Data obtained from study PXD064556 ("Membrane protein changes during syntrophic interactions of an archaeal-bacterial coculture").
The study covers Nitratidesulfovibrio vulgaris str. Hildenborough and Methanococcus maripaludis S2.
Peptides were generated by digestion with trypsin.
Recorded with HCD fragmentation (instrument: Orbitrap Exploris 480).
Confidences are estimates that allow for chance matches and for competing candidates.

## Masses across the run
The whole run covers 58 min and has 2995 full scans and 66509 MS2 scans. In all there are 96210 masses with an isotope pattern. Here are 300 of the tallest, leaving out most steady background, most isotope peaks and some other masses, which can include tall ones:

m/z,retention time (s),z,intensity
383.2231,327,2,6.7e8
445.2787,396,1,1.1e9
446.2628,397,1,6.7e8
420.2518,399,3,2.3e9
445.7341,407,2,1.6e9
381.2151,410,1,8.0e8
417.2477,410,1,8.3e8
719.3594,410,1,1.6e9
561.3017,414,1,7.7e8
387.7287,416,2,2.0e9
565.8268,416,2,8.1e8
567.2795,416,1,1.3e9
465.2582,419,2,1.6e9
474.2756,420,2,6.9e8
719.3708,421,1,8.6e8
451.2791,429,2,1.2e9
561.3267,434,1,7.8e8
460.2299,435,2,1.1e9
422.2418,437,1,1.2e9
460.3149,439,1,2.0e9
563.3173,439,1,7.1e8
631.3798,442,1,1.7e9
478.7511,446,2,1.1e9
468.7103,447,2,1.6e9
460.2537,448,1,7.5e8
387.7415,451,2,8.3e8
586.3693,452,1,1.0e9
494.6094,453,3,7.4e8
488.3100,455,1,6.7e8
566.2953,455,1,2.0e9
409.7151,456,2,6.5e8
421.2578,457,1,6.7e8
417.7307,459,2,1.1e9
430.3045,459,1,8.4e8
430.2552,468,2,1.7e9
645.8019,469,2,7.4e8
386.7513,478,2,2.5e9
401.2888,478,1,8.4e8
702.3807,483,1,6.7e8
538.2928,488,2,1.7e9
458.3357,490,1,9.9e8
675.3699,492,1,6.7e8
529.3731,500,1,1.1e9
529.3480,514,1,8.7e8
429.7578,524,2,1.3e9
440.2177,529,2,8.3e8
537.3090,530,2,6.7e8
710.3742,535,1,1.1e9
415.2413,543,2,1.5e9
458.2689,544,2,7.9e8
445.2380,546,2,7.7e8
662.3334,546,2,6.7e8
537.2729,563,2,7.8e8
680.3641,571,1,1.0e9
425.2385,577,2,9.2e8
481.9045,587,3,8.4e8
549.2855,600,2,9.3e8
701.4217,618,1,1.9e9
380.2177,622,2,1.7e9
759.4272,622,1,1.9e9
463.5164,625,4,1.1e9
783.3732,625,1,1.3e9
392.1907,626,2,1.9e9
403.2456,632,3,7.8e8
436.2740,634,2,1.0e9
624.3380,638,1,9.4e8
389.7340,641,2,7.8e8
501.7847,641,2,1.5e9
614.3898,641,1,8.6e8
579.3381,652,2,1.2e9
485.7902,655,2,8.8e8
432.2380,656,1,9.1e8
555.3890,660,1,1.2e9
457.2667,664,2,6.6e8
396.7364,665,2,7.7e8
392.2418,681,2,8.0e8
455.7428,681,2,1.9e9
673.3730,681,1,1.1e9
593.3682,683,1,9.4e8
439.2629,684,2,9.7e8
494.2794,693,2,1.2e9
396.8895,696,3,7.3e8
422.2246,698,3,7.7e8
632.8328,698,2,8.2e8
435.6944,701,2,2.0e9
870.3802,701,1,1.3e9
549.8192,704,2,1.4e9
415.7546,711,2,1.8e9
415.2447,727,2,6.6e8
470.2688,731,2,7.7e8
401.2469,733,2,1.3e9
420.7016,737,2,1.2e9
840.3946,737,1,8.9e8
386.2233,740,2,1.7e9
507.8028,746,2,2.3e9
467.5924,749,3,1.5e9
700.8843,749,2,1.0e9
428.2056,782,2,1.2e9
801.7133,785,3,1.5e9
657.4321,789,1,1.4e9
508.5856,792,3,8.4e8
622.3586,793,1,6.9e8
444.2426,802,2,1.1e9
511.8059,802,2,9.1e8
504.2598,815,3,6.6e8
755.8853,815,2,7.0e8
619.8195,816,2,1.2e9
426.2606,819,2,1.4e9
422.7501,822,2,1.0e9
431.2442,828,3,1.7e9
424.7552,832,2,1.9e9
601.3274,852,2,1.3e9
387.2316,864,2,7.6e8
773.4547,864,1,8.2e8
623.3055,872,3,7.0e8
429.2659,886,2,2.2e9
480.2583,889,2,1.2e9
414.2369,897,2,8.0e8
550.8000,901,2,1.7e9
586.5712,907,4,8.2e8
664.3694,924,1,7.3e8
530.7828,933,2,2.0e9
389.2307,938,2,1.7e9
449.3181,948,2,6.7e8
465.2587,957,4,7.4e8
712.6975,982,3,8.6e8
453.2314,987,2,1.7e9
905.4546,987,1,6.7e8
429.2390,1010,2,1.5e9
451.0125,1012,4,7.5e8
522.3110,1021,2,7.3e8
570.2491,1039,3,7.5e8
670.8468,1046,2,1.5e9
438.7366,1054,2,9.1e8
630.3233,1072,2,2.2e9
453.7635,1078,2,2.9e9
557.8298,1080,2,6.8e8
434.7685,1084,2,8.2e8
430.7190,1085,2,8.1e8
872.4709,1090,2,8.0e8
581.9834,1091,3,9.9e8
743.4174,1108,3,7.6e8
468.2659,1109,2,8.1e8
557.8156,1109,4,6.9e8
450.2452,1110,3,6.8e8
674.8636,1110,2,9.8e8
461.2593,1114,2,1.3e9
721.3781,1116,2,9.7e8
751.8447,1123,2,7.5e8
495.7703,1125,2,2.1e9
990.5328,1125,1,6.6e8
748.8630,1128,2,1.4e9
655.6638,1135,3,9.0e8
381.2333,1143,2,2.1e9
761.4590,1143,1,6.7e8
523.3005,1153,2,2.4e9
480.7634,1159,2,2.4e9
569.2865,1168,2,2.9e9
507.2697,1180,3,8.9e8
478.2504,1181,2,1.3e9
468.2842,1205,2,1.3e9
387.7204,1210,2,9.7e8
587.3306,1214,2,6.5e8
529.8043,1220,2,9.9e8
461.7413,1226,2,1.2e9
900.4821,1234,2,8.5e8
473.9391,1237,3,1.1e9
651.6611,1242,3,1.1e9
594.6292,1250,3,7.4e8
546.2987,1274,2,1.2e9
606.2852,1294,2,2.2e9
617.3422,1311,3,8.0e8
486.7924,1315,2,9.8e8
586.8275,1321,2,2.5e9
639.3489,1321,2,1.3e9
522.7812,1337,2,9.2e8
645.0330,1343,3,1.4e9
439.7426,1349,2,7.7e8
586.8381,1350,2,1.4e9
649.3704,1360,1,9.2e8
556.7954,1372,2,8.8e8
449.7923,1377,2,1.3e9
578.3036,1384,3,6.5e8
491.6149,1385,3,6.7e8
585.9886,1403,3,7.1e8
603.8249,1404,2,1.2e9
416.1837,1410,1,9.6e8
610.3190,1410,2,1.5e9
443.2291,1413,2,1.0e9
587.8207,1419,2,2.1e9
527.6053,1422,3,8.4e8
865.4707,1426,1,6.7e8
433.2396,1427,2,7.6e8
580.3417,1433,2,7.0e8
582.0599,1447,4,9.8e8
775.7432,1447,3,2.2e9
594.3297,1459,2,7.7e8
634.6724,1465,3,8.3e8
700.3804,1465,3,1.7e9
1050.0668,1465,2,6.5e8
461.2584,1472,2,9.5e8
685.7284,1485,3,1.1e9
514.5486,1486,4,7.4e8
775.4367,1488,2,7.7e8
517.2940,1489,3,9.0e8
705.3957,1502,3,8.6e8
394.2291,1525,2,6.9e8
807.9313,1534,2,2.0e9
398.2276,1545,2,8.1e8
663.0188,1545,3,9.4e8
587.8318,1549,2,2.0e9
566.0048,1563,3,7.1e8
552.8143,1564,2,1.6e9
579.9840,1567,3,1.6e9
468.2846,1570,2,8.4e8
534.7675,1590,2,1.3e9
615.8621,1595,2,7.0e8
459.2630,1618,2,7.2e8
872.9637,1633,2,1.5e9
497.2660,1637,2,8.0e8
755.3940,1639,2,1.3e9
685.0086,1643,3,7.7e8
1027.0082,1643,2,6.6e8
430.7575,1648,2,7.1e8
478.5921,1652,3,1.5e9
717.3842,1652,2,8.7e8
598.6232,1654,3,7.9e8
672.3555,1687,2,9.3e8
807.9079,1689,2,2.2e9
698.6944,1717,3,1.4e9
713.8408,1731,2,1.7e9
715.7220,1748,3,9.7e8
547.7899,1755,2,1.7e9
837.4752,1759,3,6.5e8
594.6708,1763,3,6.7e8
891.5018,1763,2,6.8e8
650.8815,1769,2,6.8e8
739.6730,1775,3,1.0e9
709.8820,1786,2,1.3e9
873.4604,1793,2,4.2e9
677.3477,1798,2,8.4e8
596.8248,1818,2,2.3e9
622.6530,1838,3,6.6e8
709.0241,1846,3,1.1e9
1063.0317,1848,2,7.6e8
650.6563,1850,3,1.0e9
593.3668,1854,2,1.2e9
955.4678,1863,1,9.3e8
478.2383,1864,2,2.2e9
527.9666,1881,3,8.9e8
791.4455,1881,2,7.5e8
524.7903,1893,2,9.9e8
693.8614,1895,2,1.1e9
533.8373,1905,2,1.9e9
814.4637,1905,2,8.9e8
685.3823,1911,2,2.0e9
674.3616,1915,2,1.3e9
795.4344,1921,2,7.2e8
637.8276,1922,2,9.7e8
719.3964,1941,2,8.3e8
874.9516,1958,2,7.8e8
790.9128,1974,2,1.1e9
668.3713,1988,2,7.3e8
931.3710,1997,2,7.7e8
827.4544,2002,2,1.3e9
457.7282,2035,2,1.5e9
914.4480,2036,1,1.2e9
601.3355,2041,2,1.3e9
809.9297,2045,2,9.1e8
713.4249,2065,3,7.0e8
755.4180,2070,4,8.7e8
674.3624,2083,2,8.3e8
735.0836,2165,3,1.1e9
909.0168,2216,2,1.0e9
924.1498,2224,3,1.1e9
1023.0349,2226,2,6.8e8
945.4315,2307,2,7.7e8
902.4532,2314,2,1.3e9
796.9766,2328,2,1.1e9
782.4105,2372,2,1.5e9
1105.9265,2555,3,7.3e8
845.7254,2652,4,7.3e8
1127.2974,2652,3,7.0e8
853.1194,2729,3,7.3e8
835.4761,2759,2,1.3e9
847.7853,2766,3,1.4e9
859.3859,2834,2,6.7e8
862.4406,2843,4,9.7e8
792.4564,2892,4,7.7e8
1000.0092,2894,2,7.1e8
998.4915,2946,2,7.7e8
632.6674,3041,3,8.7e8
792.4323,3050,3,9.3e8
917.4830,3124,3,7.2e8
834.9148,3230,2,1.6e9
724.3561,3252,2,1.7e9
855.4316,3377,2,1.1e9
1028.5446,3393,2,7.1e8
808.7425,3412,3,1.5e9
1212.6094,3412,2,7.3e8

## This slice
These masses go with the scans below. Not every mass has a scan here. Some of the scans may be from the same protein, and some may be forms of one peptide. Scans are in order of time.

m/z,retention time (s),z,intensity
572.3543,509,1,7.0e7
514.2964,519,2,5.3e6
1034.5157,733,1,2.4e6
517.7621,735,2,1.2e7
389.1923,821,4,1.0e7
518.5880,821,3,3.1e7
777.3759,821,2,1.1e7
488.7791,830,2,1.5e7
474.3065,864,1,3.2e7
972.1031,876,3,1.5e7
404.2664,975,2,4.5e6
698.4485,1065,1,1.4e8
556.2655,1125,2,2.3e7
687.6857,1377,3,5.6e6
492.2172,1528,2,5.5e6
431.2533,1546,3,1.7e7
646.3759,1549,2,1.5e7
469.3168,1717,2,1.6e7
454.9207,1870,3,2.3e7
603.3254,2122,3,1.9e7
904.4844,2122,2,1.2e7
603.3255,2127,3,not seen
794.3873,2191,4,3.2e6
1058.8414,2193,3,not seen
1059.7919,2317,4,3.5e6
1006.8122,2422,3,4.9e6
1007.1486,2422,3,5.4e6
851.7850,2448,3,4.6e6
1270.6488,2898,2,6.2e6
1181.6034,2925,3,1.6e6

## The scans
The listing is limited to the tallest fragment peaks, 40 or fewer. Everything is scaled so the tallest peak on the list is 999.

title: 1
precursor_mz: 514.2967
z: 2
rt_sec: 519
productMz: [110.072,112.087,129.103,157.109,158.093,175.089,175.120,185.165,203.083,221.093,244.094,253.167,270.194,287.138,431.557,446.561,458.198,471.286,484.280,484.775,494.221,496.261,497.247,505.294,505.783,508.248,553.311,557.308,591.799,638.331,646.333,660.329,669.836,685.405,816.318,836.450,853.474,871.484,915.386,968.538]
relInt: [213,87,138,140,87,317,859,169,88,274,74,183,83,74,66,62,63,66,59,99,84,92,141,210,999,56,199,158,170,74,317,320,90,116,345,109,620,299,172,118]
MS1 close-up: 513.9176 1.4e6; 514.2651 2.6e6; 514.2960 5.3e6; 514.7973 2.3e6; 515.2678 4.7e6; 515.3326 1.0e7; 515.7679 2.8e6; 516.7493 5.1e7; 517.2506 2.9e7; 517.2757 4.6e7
Sequence: RWKPVADR
Reliability: 0.99
Protein: tRNA (adenine(58)-N(1))-methyltransferase TrmI (DVU_3053, Q726Q3, Nitratidesulfovibrio vulgaris)
Ions assigned: precursor-17^2 505.78, y1 175.12, b7 853.47, y7 871.48, precursor-18^2 505.29, y5 557.31, y1-18 157.11, y6 685.41, b7-17 836.45, imm R-17 112.09, y1-17 158.09, b3 471.29

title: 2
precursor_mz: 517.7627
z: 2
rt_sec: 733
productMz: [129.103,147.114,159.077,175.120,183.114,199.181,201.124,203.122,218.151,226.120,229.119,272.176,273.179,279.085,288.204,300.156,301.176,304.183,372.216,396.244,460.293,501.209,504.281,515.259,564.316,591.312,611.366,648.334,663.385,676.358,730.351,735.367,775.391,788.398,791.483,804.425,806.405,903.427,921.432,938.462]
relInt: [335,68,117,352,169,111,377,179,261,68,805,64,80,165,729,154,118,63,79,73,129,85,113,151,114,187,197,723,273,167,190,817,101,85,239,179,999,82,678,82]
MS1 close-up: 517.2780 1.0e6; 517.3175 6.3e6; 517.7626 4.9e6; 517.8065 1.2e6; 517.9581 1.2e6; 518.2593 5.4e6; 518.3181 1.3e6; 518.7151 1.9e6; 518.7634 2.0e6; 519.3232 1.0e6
Sequence: LDASGSSELR
Reliability: 0.99
Protein: Sulfate permease, putative (DVU_0053, Q72G10, Nitratidesulfovibrio vulgaris)
Ions assigned: y8 806.41, y7 735.37, b2 229.12, y2 288.20, y6 648.33, y9 921.43, a2 201.12, y1 175.12, y5 591.31, b3 300.16, internal-AS 159.08, y4 504.28, y8-18 788.40, y9-18 903.43

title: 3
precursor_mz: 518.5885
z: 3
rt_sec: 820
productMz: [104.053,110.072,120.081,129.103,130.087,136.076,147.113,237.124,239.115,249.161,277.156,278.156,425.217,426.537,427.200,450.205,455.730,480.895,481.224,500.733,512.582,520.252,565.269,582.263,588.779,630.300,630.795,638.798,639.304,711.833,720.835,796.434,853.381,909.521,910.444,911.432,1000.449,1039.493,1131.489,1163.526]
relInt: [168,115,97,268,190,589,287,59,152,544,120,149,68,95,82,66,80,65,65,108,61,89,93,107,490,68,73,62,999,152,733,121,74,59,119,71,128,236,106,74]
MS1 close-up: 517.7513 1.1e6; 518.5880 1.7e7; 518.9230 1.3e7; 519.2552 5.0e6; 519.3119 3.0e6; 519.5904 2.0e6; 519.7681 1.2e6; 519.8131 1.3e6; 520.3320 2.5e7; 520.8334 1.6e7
Sequence: IYTHEAREEFMK
Reliability: 0.99
Protein: tRNA (adenine(58)-N(1))-methyltransferase TrmI (DVU_3053, Q726Q3, Nitratidesulfovibrio vulgaris)
Ions assigned: y10^2 639.30, y11^2 720.84, imm Y 136.08, a2 249.16, y9^2 588.78, y1 147.11, y1-18 129.10, y8 1039.49, y1-17 130.09, imm M 104.05, y11-18^2 711.83, internal-TH 239.12, y2 278.16, b2 277.16, y7 910.44, imm H 110.07, imm F 120.08, y10^3 426.54, b9^2 565.27, y8^2 520.25, y7^2 455.73, y10-17^2 630.80, y11^3 480.90, b10^2 638.80, precursor-18^3 512.58

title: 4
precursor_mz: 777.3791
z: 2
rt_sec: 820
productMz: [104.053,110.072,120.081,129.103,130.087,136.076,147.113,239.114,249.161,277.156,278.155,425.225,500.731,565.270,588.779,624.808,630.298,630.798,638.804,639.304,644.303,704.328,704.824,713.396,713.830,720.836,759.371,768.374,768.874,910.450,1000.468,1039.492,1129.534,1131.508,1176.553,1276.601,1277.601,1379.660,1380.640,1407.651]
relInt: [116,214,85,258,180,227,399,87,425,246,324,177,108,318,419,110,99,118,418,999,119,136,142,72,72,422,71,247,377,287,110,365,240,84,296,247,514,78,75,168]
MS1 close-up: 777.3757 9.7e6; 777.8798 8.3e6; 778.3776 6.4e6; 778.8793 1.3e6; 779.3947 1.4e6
The same neutral mass as scan 3, at another charge and at about the same time. Shared peaks include scan 3's b10^2, y1, y2, y7, y8, y9^2, y10^2 and y11^2.
Sequence: IYTHEAREEFMK
Reliability: 0.99
Protein: tRNA (adenine(58)-N(1))-methyltransferase TrmI (DVU_3053, Q726Q3, Nitratidesulfovibrio vulgaris)
Ions assigned: y10^2 639.30, y10 1277.60, a2 249.16, y11^2 720.84, y9^2 588.78, b10^2 638.80, y1 147.11, precursor-18^2 13C 768.87, y8 1039.49, y2 278.16, b9^2 565.27, y9 1176.55, y7 910.45, y1-18 129.10, precursor-18^2 768.37, b10 1276.60, b2 277.16, b9 1129.53, imm Y 136.08, imm H 110.07, y1-17 130.09, y3 425.23, b11 1407.65, b11^2 13C 704.82, b11^2 704.33, b5 644.30, imm M 104.05, internal-TH 239.11, imm F 120.08

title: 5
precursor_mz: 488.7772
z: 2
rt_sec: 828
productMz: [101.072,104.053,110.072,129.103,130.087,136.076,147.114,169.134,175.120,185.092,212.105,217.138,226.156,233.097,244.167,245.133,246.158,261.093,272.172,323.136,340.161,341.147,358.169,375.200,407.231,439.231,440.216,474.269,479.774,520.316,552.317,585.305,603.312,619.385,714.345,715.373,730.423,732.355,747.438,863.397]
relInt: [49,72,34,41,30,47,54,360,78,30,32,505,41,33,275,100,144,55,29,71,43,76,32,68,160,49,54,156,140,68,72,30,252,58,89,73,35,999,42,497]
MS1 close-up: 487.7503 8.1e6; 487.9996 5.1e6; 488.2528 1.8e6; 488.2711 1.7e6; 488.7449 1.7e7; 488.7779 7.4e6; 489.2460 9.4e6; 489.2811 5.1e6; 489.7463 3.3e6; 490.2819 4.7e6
Sequence: QTQVIYPK
Reliability: 0.99
Protein: tRNA (adenine(58)-N(1))-methyltransferase TrmI (DVU_3053, Q726Q3, Nitratidesulfovibrio vulgaris)
Ions assigned: y2 244.17, y3 407.23, precursor-18^2 479.77, b3-17 341.15, b6-18 715.37, b5-18 552.32, y4 520.32, y5 619.39, y1 147.11, b4-17 440.22, b4-18 439.23, a1 101.07, imm Y 136.08, b3-18 340.16, y6 747.44, y2-18 226.16, y1-18 129.10, y6-17 730.42, b3 358.17, b2-18 212.11, y1-17 130.09
Another precursor seems to contribute: IMEEVEAR/2 at m/z 488.74, with y1 175.12, b2 245.13, y2 246.16, y3 375.20, y4 474.27, y5 603.31, y6 732.36, y7 863.40

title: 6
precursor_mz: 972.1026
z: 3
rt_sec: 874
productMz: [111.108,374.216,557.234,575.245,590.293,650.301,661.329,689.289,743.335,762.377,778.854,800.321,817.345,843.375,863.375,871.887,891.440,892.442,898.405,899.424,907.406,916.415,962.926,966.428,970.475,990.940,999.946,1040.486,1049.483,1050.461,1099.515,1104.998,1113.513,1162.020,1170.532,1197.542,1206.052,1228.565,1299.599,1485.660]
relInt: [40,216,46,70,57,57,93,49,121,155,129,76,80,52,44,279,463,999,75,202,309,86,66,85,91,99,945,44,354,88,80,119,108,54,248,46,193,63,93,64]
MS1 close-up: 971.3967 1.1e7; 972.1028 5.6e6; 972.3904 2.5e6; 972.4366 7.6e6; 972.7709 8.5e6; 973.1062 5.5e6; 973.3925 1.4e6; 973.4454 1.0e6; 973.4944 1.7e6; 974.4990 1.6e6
Sequence: GSSSGQANQVGQAGEAGEAEEAHTATDAGAR
Reliability: 0.99
Protein: Sulfate permease, putative (DVU_0053, Q72G10, Nitratidesulfovibrio vulgaris)
Ions assigned: y21^2 999.95, y22^2 1049.48, y19^2 907.41, y18^2 871.89, y24^2 1170.53, y4 374.22, y25^2 1206.05, y8 762.38, y16^2 778.85, y15^2 743.34, y23-17^2 1105.00, y23^2 1113.51, y21-18^2 990.94, y13 1299.60, y7 661.33, y10 970.48, b10 916.42, precursor-17^3 966.43, b9 817.35, y11 1099.52, b9-17 800.32, b10-18 898.41, b7 575.25, y20-17^2 962.93, y15 1485.66, y12 1228.57, y13^2 650.30, y6 590.29, y24-17^2 1162.02, y17^2 843.38, b8 689.29, b7-18 557.23, y25-17^2 1197.54, y18-17^2 863.38

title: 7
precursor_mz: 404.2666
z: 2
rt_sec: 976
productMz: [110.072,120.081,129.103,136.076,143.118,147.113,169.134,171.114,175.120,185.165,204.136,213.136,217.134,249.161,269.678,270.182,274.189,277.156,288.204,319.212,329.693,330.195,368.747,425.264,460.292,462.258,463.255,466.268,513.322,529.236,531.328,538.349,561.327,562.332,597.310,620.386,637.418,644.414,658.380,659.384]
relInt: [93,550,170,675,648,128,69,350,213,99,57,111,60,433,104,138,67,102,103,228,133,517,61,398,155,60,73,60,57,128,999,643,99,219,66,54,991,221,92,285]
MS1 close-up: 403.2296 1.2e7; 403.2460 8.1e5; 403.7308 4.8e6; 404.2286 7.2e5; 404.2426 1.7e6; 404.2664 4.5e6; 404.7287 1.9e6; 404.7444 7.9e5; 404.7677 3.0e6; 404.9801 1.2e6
Sequence: AVVLHLR
Reliability: 0.99
Protein: Sulfate permease, putative (DVU_0053, Q72G10, Nitratidesulfovibrio vulgaris)
Ions assigned: y5 637.42, a2 143.12, y4 538.35, y3 425.26, b2 171.11, y5^2 319.21, y1 175.12, b3 270.18, y4^2 269.68, y2 288.20, imm H 110.07, y6^2 368.75, y5-17 620.39

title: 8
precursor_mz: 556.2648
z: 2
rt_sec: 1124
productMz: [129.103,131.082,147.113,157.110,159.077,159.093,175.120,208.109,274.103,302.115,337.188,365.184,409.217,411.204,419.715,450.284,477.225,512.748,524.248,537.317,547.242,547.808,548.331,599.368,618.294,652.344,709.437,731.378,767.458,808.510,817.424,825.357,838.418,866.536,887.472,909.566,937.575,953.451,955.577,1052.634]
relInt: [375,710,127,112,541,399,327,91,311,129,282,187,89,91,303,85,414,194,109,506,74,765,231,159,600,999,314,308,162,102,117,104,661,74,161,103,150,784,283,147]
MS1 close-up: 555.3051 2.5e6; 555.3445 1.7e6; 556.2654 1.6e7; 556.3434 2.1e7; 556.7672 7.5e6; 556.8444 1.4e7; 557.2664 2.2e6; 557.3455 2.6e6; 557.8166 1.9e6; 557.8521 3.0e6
Sequence: SADWDSFRK
Reliability: 0.99
Protein: tRNA (adenine(58)-N(1))-methyltransferase TrmI (DVU_3053, Q726Q3, Nitratidesulfovibrio vulgaris)
Ions assigned: y5 652.34, y7 953.45, a2 131.08, y6 838.42, b2 159.08, y4 537.32, y7^2 477.23, imm W 159.09, y1-18 129.10, b3 274.10, y6^2 419.72, y8^2 512.75, internal-DW 302.12, y1 147.11, y6-17^2 411.20, y3 450.28
Another precursor seems to contribute: RFVPVPAVAR/2 at m/z 556.34, with y1 175.12, b5 599.37, y7 709.44, b7 767.46, y8 808.51, y9 955.58

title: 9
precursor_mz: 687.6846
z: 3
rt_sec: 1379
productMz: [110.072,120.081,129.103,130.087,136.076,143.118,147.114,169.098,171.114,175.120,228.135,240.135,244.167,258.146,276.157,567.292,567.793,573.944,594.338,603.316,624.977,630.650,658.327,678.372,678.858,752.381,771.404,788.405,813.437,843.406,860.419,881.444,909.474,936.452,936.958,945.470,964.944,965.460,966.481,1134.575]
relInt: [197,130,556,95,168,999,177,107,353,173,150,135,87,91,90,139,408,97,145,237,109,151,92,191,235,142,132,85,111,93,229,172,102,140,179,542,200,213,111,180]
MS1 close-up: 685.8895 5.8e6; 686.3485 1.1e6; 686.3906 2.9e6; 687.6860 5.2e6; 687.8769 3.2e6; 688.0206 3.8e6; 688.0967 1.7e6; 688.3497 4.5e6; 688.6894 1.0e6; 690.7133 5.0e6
Sequence: AVGITDHADASNYKDLIEK with an M+1 precursor
Reliability: 0.90
Protein: Polymerase/histidinol phosphatase N-terminal domain-containing protein (MMP0129, Q6M0Y9, Methanococcus maripaludis)
Ions assigned: a2 143.12, y1-18 129.10, y17^2 945.47, b2 171.11, y15^2 860.42, imm H 110.07, y17-17^2 936.96, y1 147.11, imm Y 136.08, y17^3 630.65, b3 228.14, y13^2 752.38, y1-17 130.09, y2-18 258.15, y2 276.16

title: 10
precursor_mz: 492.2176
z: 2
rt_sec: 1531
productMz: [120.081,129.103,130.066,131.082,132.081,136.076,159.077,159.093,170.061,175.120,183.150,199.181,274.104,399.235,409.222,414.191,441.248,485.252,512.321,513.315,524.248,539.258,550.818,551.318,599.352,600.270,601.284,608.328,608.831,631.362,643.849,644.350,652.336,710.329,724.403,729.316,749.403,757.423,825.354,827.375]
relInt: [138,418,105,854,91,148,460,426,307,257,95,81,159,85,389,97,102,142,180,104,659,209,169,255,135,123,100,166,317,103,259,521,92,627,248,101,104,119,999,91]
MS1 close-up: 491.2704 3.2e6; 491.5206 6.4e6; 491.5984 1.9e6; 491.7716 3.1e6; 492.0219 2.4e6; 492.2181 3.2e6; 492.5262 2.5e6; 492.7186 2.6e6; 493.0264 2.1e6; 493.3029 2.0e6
Relative to scan 8, this peptide measures about 128.09 Da lighter. The peaks in common include scan 8's b2 and b3. Shifted by that mass: scan 8's y4 to 409.22 (y3 here), y5 to 524.25 (y4 here), y6 to 710.33 (y5 here), y7 to 825.35 (y6 here).
Sequence: SADWDSFR
Reliability: 0.99
Protein: tRNA (adenine(58)-N(1))-methyltransferase TrmI (DVU_3053, Q726Q3, Nitratidesulfovibrio vulgaris)
Ions assigned: y6 825.35, a2 131.08, y4 524.25, y5 710.33, b2 159.08, imm W 159.09, y3 409.22, y1 175.12, b3 274.10, imm F 120.08
Another precursor seems to contribute: REILPDPLYNSR/3 at m/z 491.61, with b3 399.24, b4 512.32, y4 539.26, b6 724.40

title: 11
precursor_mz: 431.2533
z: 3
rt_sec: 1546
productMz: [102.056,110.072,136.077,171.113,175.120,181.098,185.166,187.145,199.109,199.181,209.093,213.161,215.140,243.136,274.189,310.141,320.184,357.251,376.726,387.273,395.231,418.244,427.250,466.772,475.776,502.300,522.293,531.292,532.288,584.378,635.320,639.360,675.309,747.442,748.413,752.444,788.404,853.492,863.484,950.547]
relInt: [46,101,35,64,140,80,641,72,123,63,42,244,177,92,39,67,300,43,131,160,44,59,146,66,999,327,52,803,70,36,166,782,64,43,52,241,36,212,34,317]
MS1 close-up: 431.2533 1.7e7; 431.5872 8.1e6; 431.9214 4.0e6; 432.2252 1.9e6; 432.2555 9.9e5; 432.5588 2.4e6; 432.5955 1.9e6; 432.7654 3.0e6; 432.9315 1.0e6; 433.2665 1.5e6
Sequence: VLEPTIHDLVR
Reliability: 0.99
Protein: tRNA (adenine(58)-N(1))-methyltransferase TrmI (DVU_3053, Q726Q3, Nitratidesulfovibrio vulgaris)
Ions assigned: y8^2 475.78, y9-18^2 531.29, y5 639.36, a2 185.17, y4 502.30, y8 950.55, y5^2 320.18, b2 213.16, y6 752.44, y7 853.49, internal-TI 215.14, y3 387.27, y7^2 427.25, y1 175.12, y6^2 376.73, internal-PT 199.11, imm H 110.07, internal-LE 243.14, internal-PT-18 181.10, internal-TI-28 187.15, y8-18^2 466.77, internal-PT-28 171.11, y7-18^2 418.24, b5-18 522.29, imm E 102.06, y2 274.19

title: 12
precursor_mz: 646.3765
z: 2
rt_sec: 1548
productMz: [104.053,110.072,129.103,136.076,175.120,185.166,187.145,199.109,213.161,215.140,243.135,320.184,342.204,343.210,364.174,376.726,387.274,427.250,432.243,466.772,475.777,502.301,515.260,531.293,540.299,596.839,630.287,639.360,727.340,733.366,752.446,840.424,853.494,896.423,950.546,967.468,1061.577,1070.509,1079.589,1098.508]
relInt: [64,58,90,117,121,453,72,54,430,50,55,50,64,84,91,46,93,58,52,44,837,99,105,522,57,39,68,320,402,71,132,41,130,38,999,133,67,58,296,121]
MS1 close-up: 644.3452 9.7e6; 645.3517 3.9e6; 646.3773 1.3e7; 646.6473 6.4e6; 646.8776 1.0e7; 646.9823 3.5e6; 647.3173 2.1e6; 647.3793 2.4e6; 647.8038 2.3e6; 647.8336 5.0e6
The same neutral mass as scan 11, in a different charge state and at about the same time. Recurring here: scan 11's y5, y5^2, y6, y6^2, y7, y7^2, y8 and y8^2.
Sequence: VLEPTIHDLVR
Reliability: 0.99
Protein: tRNA (adenine(58)-N(1))-methyltransferase TrmI (DVU_3053, Q726Q3, Nitratidesulfovibrio vulgaris)
Ions assigned: y8 950.55, y8^2 475.78, y9-18^2 531.29, a2 185.17, b2 213.16, y5 639.36, y9 1079.59, y6 752.45, y7 853.49, y1 175.12, y4 502.30, y3 387.27, internal-TI-28 187.15, y9-18 1061.58, b3 342.20, y7^2 427.25, imm H 110.07, internal-LE 243.14, internal-PT 199.11, internal-TI 215.14, y5^2 320.18, y6^2 376.73, y8-18^2 466.77, y10^2 596.84

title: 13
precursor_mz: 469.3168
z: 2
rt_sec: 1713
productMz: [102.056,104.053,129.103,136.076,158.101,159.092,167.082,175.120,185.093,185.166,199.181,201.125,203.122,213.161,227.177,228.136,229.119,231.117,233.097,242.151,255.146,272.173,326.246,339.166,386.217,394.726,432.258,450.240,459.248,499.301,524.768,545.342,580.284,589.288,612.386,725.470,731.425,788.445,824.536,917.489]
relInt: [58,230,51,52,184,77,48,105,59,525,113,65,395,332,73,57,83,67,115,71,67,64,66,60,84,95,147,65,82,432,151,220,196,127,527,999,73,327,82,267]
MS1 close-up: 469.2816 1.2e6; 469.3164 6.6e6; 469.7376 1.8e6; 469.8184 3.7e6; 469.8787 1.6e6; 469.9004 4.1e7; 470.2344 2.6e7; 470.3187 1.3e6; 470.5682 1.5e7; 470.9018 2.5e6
Sequence: LVILINPR
Reliability: 0.99
Protein: tRNA (adenine(58)-N(1))-methyltransferase TrmI (DVU_3053, Q726Q3, Nitratidesulfovibrio vulgaris)
Ions assigned: y6 725.47, y5 612.39, a2 185.17, y4 499.30, b2 213.16, internal-IL-28 199.18, y1 175.12, y3 386.22, y7 824.54, internal-IL 227.18, y2-17 255.15, b3 326.25, y2 272.17, internal-IN 228.14
Another precursor seems to contribute: MVEMEGWLKER/3 at m/z 469.90, with b2 231.12, y3 432.26, y4 545.34, y5 731.43, y6 788.45, y7 917.49

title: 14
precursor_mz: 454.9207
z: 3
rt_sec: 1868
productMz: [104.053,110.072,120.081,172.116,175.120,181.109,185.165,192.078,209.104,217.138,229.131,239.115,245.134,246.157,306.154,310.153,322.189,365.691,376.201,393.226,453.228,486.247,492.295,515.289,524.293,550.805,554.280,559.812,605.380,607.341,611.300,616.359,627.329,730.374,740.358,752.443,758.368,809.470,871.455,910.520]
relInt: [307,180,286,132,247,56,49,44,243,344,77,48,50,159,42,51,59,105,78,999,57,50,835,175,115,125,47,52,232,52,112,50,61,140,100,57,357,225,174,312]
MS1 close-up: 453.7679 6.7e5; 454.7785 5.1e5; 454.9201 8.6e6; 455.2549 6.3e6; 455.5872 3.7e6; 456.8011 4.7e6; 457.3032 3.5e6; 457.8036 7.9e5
Sequence: MIAHTGFLVFAR
Reliability: 0.99
Protein: tRNA (adenine(58)-N(1))-methyltransferase TrmI (DVU_3053, Q726Q3, Nitratidesulfovibrio vulgaris)
Ions assigned: y3 393.23, y4 492.30, b7 758.37, a2 217.14, y8 910.52, imm M 104.05, imm F 120.08, y1 175.12, internal-AH 209.10, y5 605.38, y7 809.47, imm H 110.07, y9-18^2 515.29, b8 871.46, y2 246.16, a7 730.37, y10-18^2 550.81, y9^2 524.29, b6 611.30, b7-18 740.36, y3-17 376.20, y2-17 229.13, internal-IAH 322.19, y6 752.44, b4 453.23, internal-AH-28 181.11, y10^2 559.81, internal-AHT 310.15, y11^2 616.36, b2 245.13, internal-HT 239.12, b5 554.28, b6^2 306.15

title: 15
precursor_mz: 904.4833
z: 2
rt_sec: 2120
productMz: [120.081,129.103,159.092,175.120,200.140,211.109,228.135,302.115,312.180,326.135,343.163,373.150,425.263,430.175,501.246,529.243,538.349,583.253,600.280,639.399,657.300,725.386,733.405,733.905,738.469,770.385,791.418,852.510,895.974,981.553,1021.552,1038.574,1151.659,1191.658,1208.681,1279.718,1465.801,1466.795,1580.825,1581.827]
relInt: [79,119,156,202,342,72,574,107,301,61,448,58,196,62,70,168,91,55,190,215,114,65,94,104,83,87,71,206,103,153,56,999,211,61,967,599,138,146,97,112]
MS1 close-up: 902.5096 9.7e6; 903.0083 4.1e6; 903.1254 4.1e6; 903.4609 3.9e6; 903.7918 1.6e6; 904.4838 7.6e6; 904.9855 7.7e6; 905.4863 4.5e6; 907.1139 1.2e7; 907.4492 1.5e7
Sequence: NLDWAGLGENVTLIHR
Reliability: 0.99
Protein: tRNA (adenine(58)-N(1))-methyltransferase TrmI (DVU_3053, Q726Q3, Nitratidesulfovibrio vulgaris)
Ions assigned: y9 1038.57, y11 1208.68, y12 1279.72, b2 228.14, b3 343.16, a2 200.14, y2 312.18, y5 639.40, y10 1151.66, y7 852.51, y1 175.12, y3 425.26, b5 600.28, b4 529.24, imm W 159.09, y8 981.55, y13 13C 1466.80, y13 1465.80, b6 657.30, y14 13C 1581.83, internal-DW 302.12, y13^2 13C 733.91, precursor-17^2 895.97, y14 1580.83, y13^2 733.41, y4 538.35, b7 770.39, y6 738.47, b2-17 211.11, a4 501.25, internal-DWAG 430.18, y11-17 1191.66, b3-17 326.14, internal-DWA 373.15, y9-17 1021.55, b5-17 583.25

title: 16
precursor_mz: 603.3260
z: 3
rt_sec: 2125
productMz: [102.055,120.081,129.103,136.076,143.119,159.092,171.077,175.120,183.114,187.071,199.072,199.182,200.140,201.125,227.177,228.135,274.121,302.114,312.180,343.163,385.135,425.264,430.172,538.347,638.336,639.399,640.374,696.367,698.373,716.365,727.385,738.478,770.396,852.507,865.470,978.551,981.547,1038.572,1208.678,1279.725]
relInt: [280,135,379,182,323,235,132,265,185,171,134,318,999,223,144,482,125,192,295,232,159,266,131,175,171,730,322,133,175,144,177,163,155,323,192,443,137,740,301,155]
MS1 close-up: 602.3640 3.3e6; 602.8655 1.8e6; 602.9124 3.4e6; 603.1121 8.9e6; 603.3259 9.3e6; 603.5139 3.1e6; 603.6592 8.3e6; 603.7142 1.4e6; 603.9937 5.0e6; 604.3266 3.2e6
The same neutral mass as scan 15, in a different charge state and at about the same time. The peaks in common include that scan's y3, y4, y5, y7, y8, y9, y11 and y12.
Sequence: NLDWAGLGENVTLIHR
Reliability: 0.99
Protein: tRNA (adenine(58)-N(1))-methyltransferase TrmI (DVU_3053, Q726Q3, Nitratidesulfovibrio vulgaris)
Ions assigned: a2 200.14, y9 1038.57, y5 639.40, b2 228.14, y7 852.51, internal-LI-28 199.18, y11 1208.68, y2 312.18, imm E 102.06, y3 425.26, y1 175.12, imm W 159.09, b3 343.16, internal-VT 201.13, internal-DW 302.11, internal-VT-18 183.11, y4 538.35, internal-GE 187.07, y12 1279.73, b7 770.40, internal-LI 227.18, y8 981.55, internal-DWAG 430.17, internal-DW-28 274.12

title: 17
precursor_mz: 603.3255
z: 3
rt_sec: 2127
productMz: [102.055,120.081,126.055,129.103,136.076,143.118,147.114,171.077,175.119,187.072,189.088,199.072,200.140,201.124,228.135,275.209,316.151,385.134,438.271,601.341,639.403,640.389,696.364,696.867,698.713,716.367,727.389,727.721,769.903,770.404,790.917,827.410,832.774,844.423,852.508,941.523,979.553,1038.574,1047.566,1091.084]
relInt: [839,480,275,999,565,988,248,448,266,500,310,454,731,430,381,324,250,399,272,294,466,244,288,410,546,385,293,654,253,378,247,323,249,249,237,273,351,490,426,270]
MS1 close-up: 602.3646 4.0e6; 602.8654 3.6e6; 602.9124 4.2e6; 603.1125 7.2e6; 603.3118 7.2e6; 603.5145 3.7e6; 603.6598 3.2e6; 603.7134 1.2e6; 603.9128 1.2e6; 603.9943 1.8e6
Same precursor as scan 16 and at about the same time. The peaks in common include that scan's b2, y1, y5, y7 and y9.
Sequence: NLDWAGLGENVTLIHR
Reliability: 0.90
Protein: tRNA (adenine(58)-N(1))-methyltransferase TrmI (DVU_3053, Q726Q3, Nitratidesulfovibrio vulgaris)
Ions assigned: imm E 102.06, a2 200.14, y9 1038.57, y5 639.40, b2 228.14, b8 827.41, y1 175.12, y14^2 790.92, y7 852.51

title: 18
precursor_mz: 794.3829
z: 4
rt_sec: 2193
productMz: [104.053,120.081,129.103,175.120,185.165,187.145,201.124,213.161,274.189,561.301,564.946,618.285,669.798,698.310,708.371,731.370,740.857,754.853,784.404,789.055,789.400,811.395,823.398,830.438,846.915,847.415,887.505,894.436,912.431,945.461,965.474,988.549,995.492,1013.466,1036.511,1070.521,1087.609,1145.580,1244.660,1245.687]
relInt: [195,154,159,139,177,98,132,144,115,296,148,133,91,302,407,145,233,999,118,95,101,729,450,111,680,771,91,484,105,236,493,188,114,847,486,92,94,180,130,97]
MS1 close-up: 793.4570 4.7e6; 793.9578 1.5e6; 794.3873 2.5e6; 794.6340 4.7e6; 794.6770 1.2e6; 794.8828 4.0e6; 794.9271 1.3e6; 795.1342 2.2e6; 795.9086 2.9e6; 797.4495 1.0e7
Sequence: RVVEGQDMHGNDGIIAMSDIAAADFGTEVR
Reliability: 0.99
Protein: tRNA (adenine(58)-N(1))-methyltransferase TrmI (DVU_3053, Q726Q3, Nitratidesulfovibrio vulgaris)
Ions assigned: b14^2 754.85, b19^2 1013.47, b16^2 13C 847.42, b15^2 811.40, b16^2 846.92, y9 965.47, y10 1036.51, y8 894.44, y7 823.40, y6 708.37, b13^2 698.31, y5 561.30, imm M 104.05, imm F 120.08, b16^3 564.95, y1 175.12, b7 784.40, y2 274.19, b17^2 912.43, b12^2 669.80

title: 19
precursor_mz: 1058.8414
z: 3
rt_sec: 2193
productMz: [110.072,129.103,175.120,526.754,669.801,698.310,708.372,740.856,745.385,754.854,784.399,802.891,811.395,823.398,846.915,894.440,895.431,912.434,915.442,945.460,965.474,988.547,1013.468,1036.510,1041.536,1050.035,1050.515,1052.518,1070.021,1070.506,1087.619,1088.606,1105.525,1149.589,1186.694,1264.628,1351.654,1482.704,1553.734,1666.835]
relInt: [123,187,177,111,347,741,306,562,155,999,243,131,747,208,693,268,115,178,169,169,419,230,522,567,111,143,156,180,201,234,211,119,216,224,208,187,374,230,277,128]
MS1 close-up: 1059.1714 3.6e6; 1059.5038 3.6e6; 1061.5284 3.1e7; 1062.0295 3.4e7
The same neutral mass as scan 18, at another charge and at about the same time. Recurring here: scan 18's b17^2, b19^2, y1, y6, y7, y8, y9 and y10.
Sequence: RVVEGQDMHGNDGIIAMSDIAAADFGTEVR
Reliability: 0.99
Protein: tRNA (adenine(58)-N(1))-methyltransferase TrmI (DVU_3053, Q726Q3, Nitratidesulfovibrio vulgaris)
Ions assigned: b14^2 754.85, b15^2 811.40, b13^2 698.31, b16^2 846.92, y10 1036.51, b19^2 1013.47, y9 965.47, y13 1351.65, b12^2 669.80, y6 708.37, y15 1553.73, y8 894.44, b7 784.40, y14 1482.70, y11 1149.59, b21^2 1105.53, y7 823.40, y12 1264.63, b17^2 912.43, y1 175.12, b8 915.44, y16 1666.84, imm H 110.07, b9^2 526.75

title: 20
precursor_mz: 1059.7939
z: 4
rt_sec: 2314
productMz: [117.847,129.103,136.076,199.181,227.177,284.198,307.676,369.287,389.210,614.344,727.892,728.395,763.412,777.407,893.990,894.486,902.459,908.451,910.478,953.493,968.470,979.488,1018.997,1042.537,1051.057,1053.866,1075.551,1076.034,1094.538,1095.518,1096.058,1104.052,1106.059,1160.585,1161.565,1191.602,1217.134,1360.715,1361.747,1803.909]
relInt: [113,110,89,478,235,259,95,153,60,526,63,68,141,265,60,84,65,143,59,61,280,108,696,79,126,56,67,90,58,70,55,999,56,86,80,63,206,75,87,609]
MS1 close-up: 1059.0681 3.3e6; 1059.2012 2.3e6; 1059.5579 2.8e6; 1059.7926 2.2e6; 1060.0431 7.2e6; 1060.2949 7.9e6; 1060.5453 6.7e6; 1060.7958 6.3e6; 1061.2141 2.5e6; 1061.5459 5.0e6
Sequence: no peptide assigned

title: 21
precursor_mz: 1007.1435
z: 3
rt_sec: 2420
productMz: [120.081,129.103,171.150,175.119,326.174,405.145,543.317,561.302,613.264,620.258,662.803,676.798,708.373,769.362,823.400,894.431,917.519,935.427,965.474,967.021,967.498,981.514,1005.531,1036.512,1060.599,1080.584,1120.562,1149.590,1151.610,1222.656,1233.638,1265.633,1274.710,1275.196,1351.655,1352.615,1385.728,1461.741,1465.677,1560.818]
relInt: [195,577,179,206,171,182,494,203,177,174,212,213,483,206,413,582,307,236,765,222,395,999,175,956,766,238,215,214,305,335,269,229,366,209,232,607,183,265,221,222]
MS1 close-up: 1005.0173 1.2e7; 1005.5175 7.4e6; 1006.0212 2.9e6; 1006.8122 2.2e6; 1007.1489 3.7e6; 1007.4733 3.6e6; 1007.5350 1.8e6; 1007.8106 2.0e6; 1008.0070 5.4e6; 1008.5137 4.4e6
Sequence: VVEGQDMHGNDGIIAMSDIAAADFGTEVR with an M+1 precursor
Reliability: 0.90
Protein: tRNA (adenine(58)-N(1))-methyltransferase TrmI (DVU_3053, Q726Q3, Nitratidesulfovibrio vulgaris)
Ions assigned: y10 1036.51, y9 965.47, b13 1352.62, y8 894.43, y6 708.37, y7 823.40, b18^2 935.43, y13 1351.66, b14 1465.68, y11 1149.59, b13^2 676.80, y1 175.12, y5 561.30, imm F 120.08, internal-AMSD 405.15, a2 171.15, b12^2 620.26
Another precursor seems to contribute: KIIVVDIIDYGLEPGEIK/2 at m/z 1007.59, with y5 543.32, y9 1005.53, y10 1120.56, y11 1233.64, y14 1560.82

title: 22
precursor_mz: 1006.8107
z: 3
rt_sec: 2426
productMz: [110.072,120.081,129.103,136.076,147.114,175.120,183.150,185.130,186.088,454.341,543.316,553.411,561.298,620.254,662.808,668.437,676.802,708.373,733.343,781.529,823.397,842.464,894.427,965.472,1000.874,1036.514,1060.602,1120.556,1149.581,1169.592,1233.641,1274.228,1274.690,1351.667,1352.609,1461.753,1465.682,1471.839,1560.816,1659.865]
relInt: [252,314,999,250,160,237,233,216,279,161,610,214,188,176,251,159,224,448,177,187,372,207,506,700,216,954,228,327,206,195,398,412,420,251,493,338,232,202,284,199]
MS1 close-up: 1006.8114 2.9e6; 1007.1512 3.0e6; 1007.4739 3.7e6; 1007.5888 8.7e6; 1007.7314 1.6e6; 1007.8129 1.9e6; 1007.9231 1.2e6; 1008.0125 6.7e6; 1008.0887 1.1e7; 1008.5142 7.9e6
Against scan 19, this peptide measures about 156.09 Da lighter. The peaks in common include scan 19's y1, y6, y7, y8, y9, y10, y11 and y13. Shifted by that mass, divided by the ion's charge: that scan's b13^2 to 620.25 (b12^2 here), b14^2 to 676.80 (b13^2 here), b15^2 to 733.34 (b14^2 here).
Sequence: VVEGQDMHGNDGIIAMSDIAAADFGTEVR
Reliability: 0.90
Protein: tRNA (adenine(58)-N(1))-methyltransferase TrmI (DVU_3053, Q726Q3, Nitratidesulfovibrio vulgaris)
Ions assigned: y10 1036.51, y9 965.47, y8 894.43, b13 1352.61, y6 708.37, y7 823.40, imm F 120.08, internal-GQ 186.09, imm H 110.07, y13 1351.67, y1 175.12, b14 1465.68, b13^2 676.80, internal-IA 185.13, y11 1149.58, y5 561.30, b14^2 733.34, b12^2 620.25
Another precursor seems to contribute: KIIVVDIIDYGLEPGEIK/2 at m/z 1007.59, with y1 147.11, b4 454.34, y5 543.32, b5 553.41, b6 668.44, y8 842.46, y10 1120.56, y11 1233.64, y13 1461.75, b13 1471.84, y14 1560.82

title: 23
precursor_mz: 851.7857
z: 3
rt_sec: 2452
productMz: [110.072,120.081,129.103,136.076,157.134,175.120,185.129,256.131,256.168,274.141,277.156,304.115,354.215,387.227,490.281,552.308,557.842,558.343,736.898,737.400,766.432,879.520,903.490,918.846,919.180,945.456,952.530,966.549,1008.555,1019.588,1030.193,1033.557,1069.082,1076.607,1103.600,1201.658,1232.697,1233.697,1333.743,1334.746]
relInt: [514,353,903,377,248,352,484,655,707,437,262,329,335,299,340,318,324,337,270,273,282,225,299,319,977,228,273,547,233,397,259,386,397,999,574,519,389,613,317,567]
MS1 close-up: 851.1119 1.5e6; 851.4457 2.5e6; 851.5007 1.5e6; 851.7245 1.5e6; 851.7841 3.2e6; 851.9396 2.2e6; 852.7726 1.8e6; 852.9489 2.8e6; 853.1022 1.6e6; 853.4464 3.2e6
Sequence: no reliable match

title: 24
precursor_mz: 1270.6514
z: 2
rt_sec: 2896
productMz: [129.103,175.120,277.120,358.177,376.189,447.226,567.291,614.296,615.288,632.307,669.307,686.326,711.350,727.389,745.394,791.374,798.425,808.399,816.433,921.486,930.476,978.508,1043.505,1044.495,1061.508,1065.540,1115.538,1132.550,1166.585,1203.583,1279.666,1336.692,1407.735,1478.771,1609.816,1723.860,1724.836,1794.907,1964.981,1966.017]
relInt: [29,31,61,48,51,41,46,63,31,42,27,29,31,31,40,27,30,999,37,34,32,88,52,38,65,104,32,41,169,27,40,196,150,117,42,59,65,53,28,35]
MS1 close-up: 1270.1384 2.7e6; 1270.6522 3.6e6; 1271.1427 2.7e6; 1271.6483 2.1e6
Sequence: EFVAQGLANMAAGLTSGIPGSGSFTR with an M+1 precursor
Reliability: 0.99
Protein: Sulfate permease, putative (DVU_0053, Q72G10, Nitratidesulfovibrio vulgaris)
Ions assigned: y8 808.40, y14 1336.69, y12 1166.59, y15 1407.74, y16 1478.77, y11 1065.54, y10 978.51, b10 1061.51, b6-18 614.30, b2 277.12, y18 1723.86, y19 1794.91, b10-18 1043.51, b3 376.19, b3-18 358.18, y5 567.29, b6 632.31, y17 1609.82, b11 1132.55, b4 447.23, b7 745.39, y13 1279.67, b10-17 1044.50, b8 816.43, y9 921.49, b9 930.48, b11-17 1115.54, y7 711.35, y1 175.12, b7-18 727.39, b6-17 615.29, b8-18 798.43, y21 1964.98, y8-17 791.37, b12 1203.58

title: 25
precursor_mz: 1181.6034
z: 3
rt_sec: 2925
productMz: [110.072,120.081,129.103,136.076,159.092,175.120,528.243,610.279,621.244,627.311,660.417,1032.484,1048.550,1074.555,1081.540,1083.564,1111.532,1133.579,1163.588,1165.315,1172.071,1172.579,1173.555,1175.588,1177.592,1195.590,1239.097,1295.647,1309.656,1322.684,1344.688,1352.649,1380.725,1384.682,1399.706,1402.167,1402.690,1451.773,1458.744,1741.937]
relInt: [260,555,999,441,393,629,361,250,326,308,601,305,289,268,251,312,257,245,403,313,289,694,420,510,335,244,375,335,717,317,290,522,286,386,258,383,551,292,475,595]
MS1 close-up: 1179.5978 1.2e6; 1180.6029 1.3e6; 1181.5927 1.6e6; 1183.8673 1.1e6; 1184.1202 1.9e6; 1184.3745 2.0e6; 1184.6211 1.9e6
Sequence: VADGANVLVNISNDAWFGFTAAPEQHIQLSAMR
Reliability: 0.90
Protein: Apolipoprotein N-acyltransferase (cutE, Q72AY0, Nitratidesulfovibrio vulgaris)
Ions assigned: y11 1309.66, y1 175.12, imm F 120.08, y24^2 1352.65, precursor-18^3 1175.59, y26^2 1458.74, imm W 159.09, y25^2 1402.17, y22^2 1239.10, b6 528.24, y23^2 1295.65, y9 1083.56, b7 627.31, y12 1380.73, imm H 110.07, b7-17 610.28, y21^2 1195.59

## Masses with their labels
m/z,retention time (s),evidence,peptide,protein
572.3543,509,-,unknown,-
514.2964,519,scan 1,RWKPVADR,tRNA (adenine(58)-N(1))-methyltransferase TrmI (Q726Q3)
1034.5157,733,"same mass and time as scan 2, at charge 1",LDASGSSELR,"Sulfate permease, putative (Q72G10)"
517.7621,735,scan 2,LDASGSSELR,"Sulfate permease, putative (Q72G10)"
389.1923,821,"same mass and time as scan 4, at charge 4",IYTHEAREEFMK,tRNA (adenine(58)-N(1))-methyltransferase TrmI (Q726Q3)
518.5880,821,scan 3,IYTHEAREEFMK,tRNA (adenine(58)-N(1))-methyltransferase TrmI (Q726Q3)
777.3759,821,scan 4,IYTHEAREEFMK,tRNA (adenine(58)-N(1))-methyltransferase TrmI (Q726Q3)
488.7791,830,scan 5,QTQVIYPK,tRNA (adenine(58)-N(1))-methyltransferase TrmI (Q726Q3)
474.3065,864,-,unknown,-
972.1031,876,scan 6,GSSSGQANQVGQAGEAGEAEEAHTATDAGAR,"Sulfate permease, putative (Q72G10)"
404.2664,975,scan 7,AVVLHLR,"Sulfate permease, putative (Q72G10)"
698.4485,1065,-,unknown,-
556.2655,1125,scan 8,SADWDSFRK,tRNA (adenine(58)-N(1))-methyltransferase TrmI (Q726Q3)
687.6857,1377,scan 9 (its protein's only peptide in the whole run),AVGITDHADASNYKDLIEK with an M+1 precursor,Polymerase/histidinol phosphatase N-terminal domain-containing protein (Q6M0Y9) (rests on one peptide)
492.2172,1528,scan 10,SADWDSFR,tRNA (adenine(58)-N(1))-methyltransferase TrmI (Q726Q3)
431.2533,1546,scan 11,VLEPTIHDLVR,tRNA (adenine(58)-N(1))-methyltransferase TrmI (Q726Q3)
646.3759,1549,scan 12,VLEPTIHDLVR,tRNA (adenine(58)-N(1))-methyltransferase TrmI (Q726Q3)
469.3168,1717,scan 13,LVILINPR,tRNA (adenine(58)-N(1))-methyltransferase TrmI (Q726Q3)
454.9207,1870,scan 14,MIAHTGFLVFAR,tRNA (adenine(58)-N(1))-methyltransferase TrmI (Q726Q3)
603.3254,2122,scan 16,NLDWAGLGENVTLIHR,tRNA (adenine(58)-N(1))-methyltransferase TrmI (Q726Q3)
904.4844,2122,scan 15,NLDWAGLGENVTLIHR,tRNA (adenine(58)-N(1))-methyltransferase TrmI (Q726Q3)
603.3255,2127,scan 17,NLDWAGLGENVTLIHR,tRNA (adenine(58)-N(1))-methyltransferase TrmI (Q726Q3)
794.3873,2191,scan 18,RVVEGQDMHGNDGIIAMSDIAAADFGTEVR,tRNA (adenine(58)-N(1))-methyltransferase TrmI (Q726Q3)
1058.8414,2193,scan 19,RVVEGQDMHGNDGIIAMSDIAAADFGTEVR,tRNA (adenine(58)-N(1))-methyltransferase TrmI (Q726Q3)
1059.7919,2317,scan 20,unknown,-
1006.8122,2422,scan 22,VVEGQDMHGNDGIIAMSDIAAADFGTEVR,tRNA (adenine(58)-N(1))-methyltransferase TrmI (Q726Q3)
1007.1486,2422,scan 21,VVEGQDMHGNDGIIAMSDIAAADFGTEVR with an M+1 precursor,tRNA (adenine(58)-N(1))-methyltransferase TrmI (Q726Q3)
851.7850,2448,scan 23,unknown,-
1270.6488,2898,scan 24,EFVAQGLANMAAGLTSGIPGSGSFTR with an M+1 precursor,"Sulfate permease, putative (Q72G10)"
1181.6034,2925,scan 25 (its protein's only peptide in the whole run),VADGANVLVNISNDAWFGFTAAPEQHIQLSAMR,cutE (rests on one peptide)

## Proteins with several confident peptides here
- Scans 1, 3, 4, 5, 8, 10, 11, 12, 13, 14, 15, 16, 17, 18, 19, 21 and 22: 11 peptides of tRNA (adenine(58)-N(1))-methyltransferase TrmI (DVU_3053, Q726Q3, Nitratidesulfovibrio vulgaris). These scans cover residues 7-14, 21-50, 59-69, 74-81, 122-133, 138-153, 225-232, 239-250 and 255-263 of its 297 residues.
- Scans 2, 6, 7 and 24: 4 peptides of Sulfate permease, putative (DVU_0053, Q72G10, Nitratidesulfovibrio vulgaris). These scans cover residues 20-50, 354-379, 490-499 and 541-547 of its 653 residues.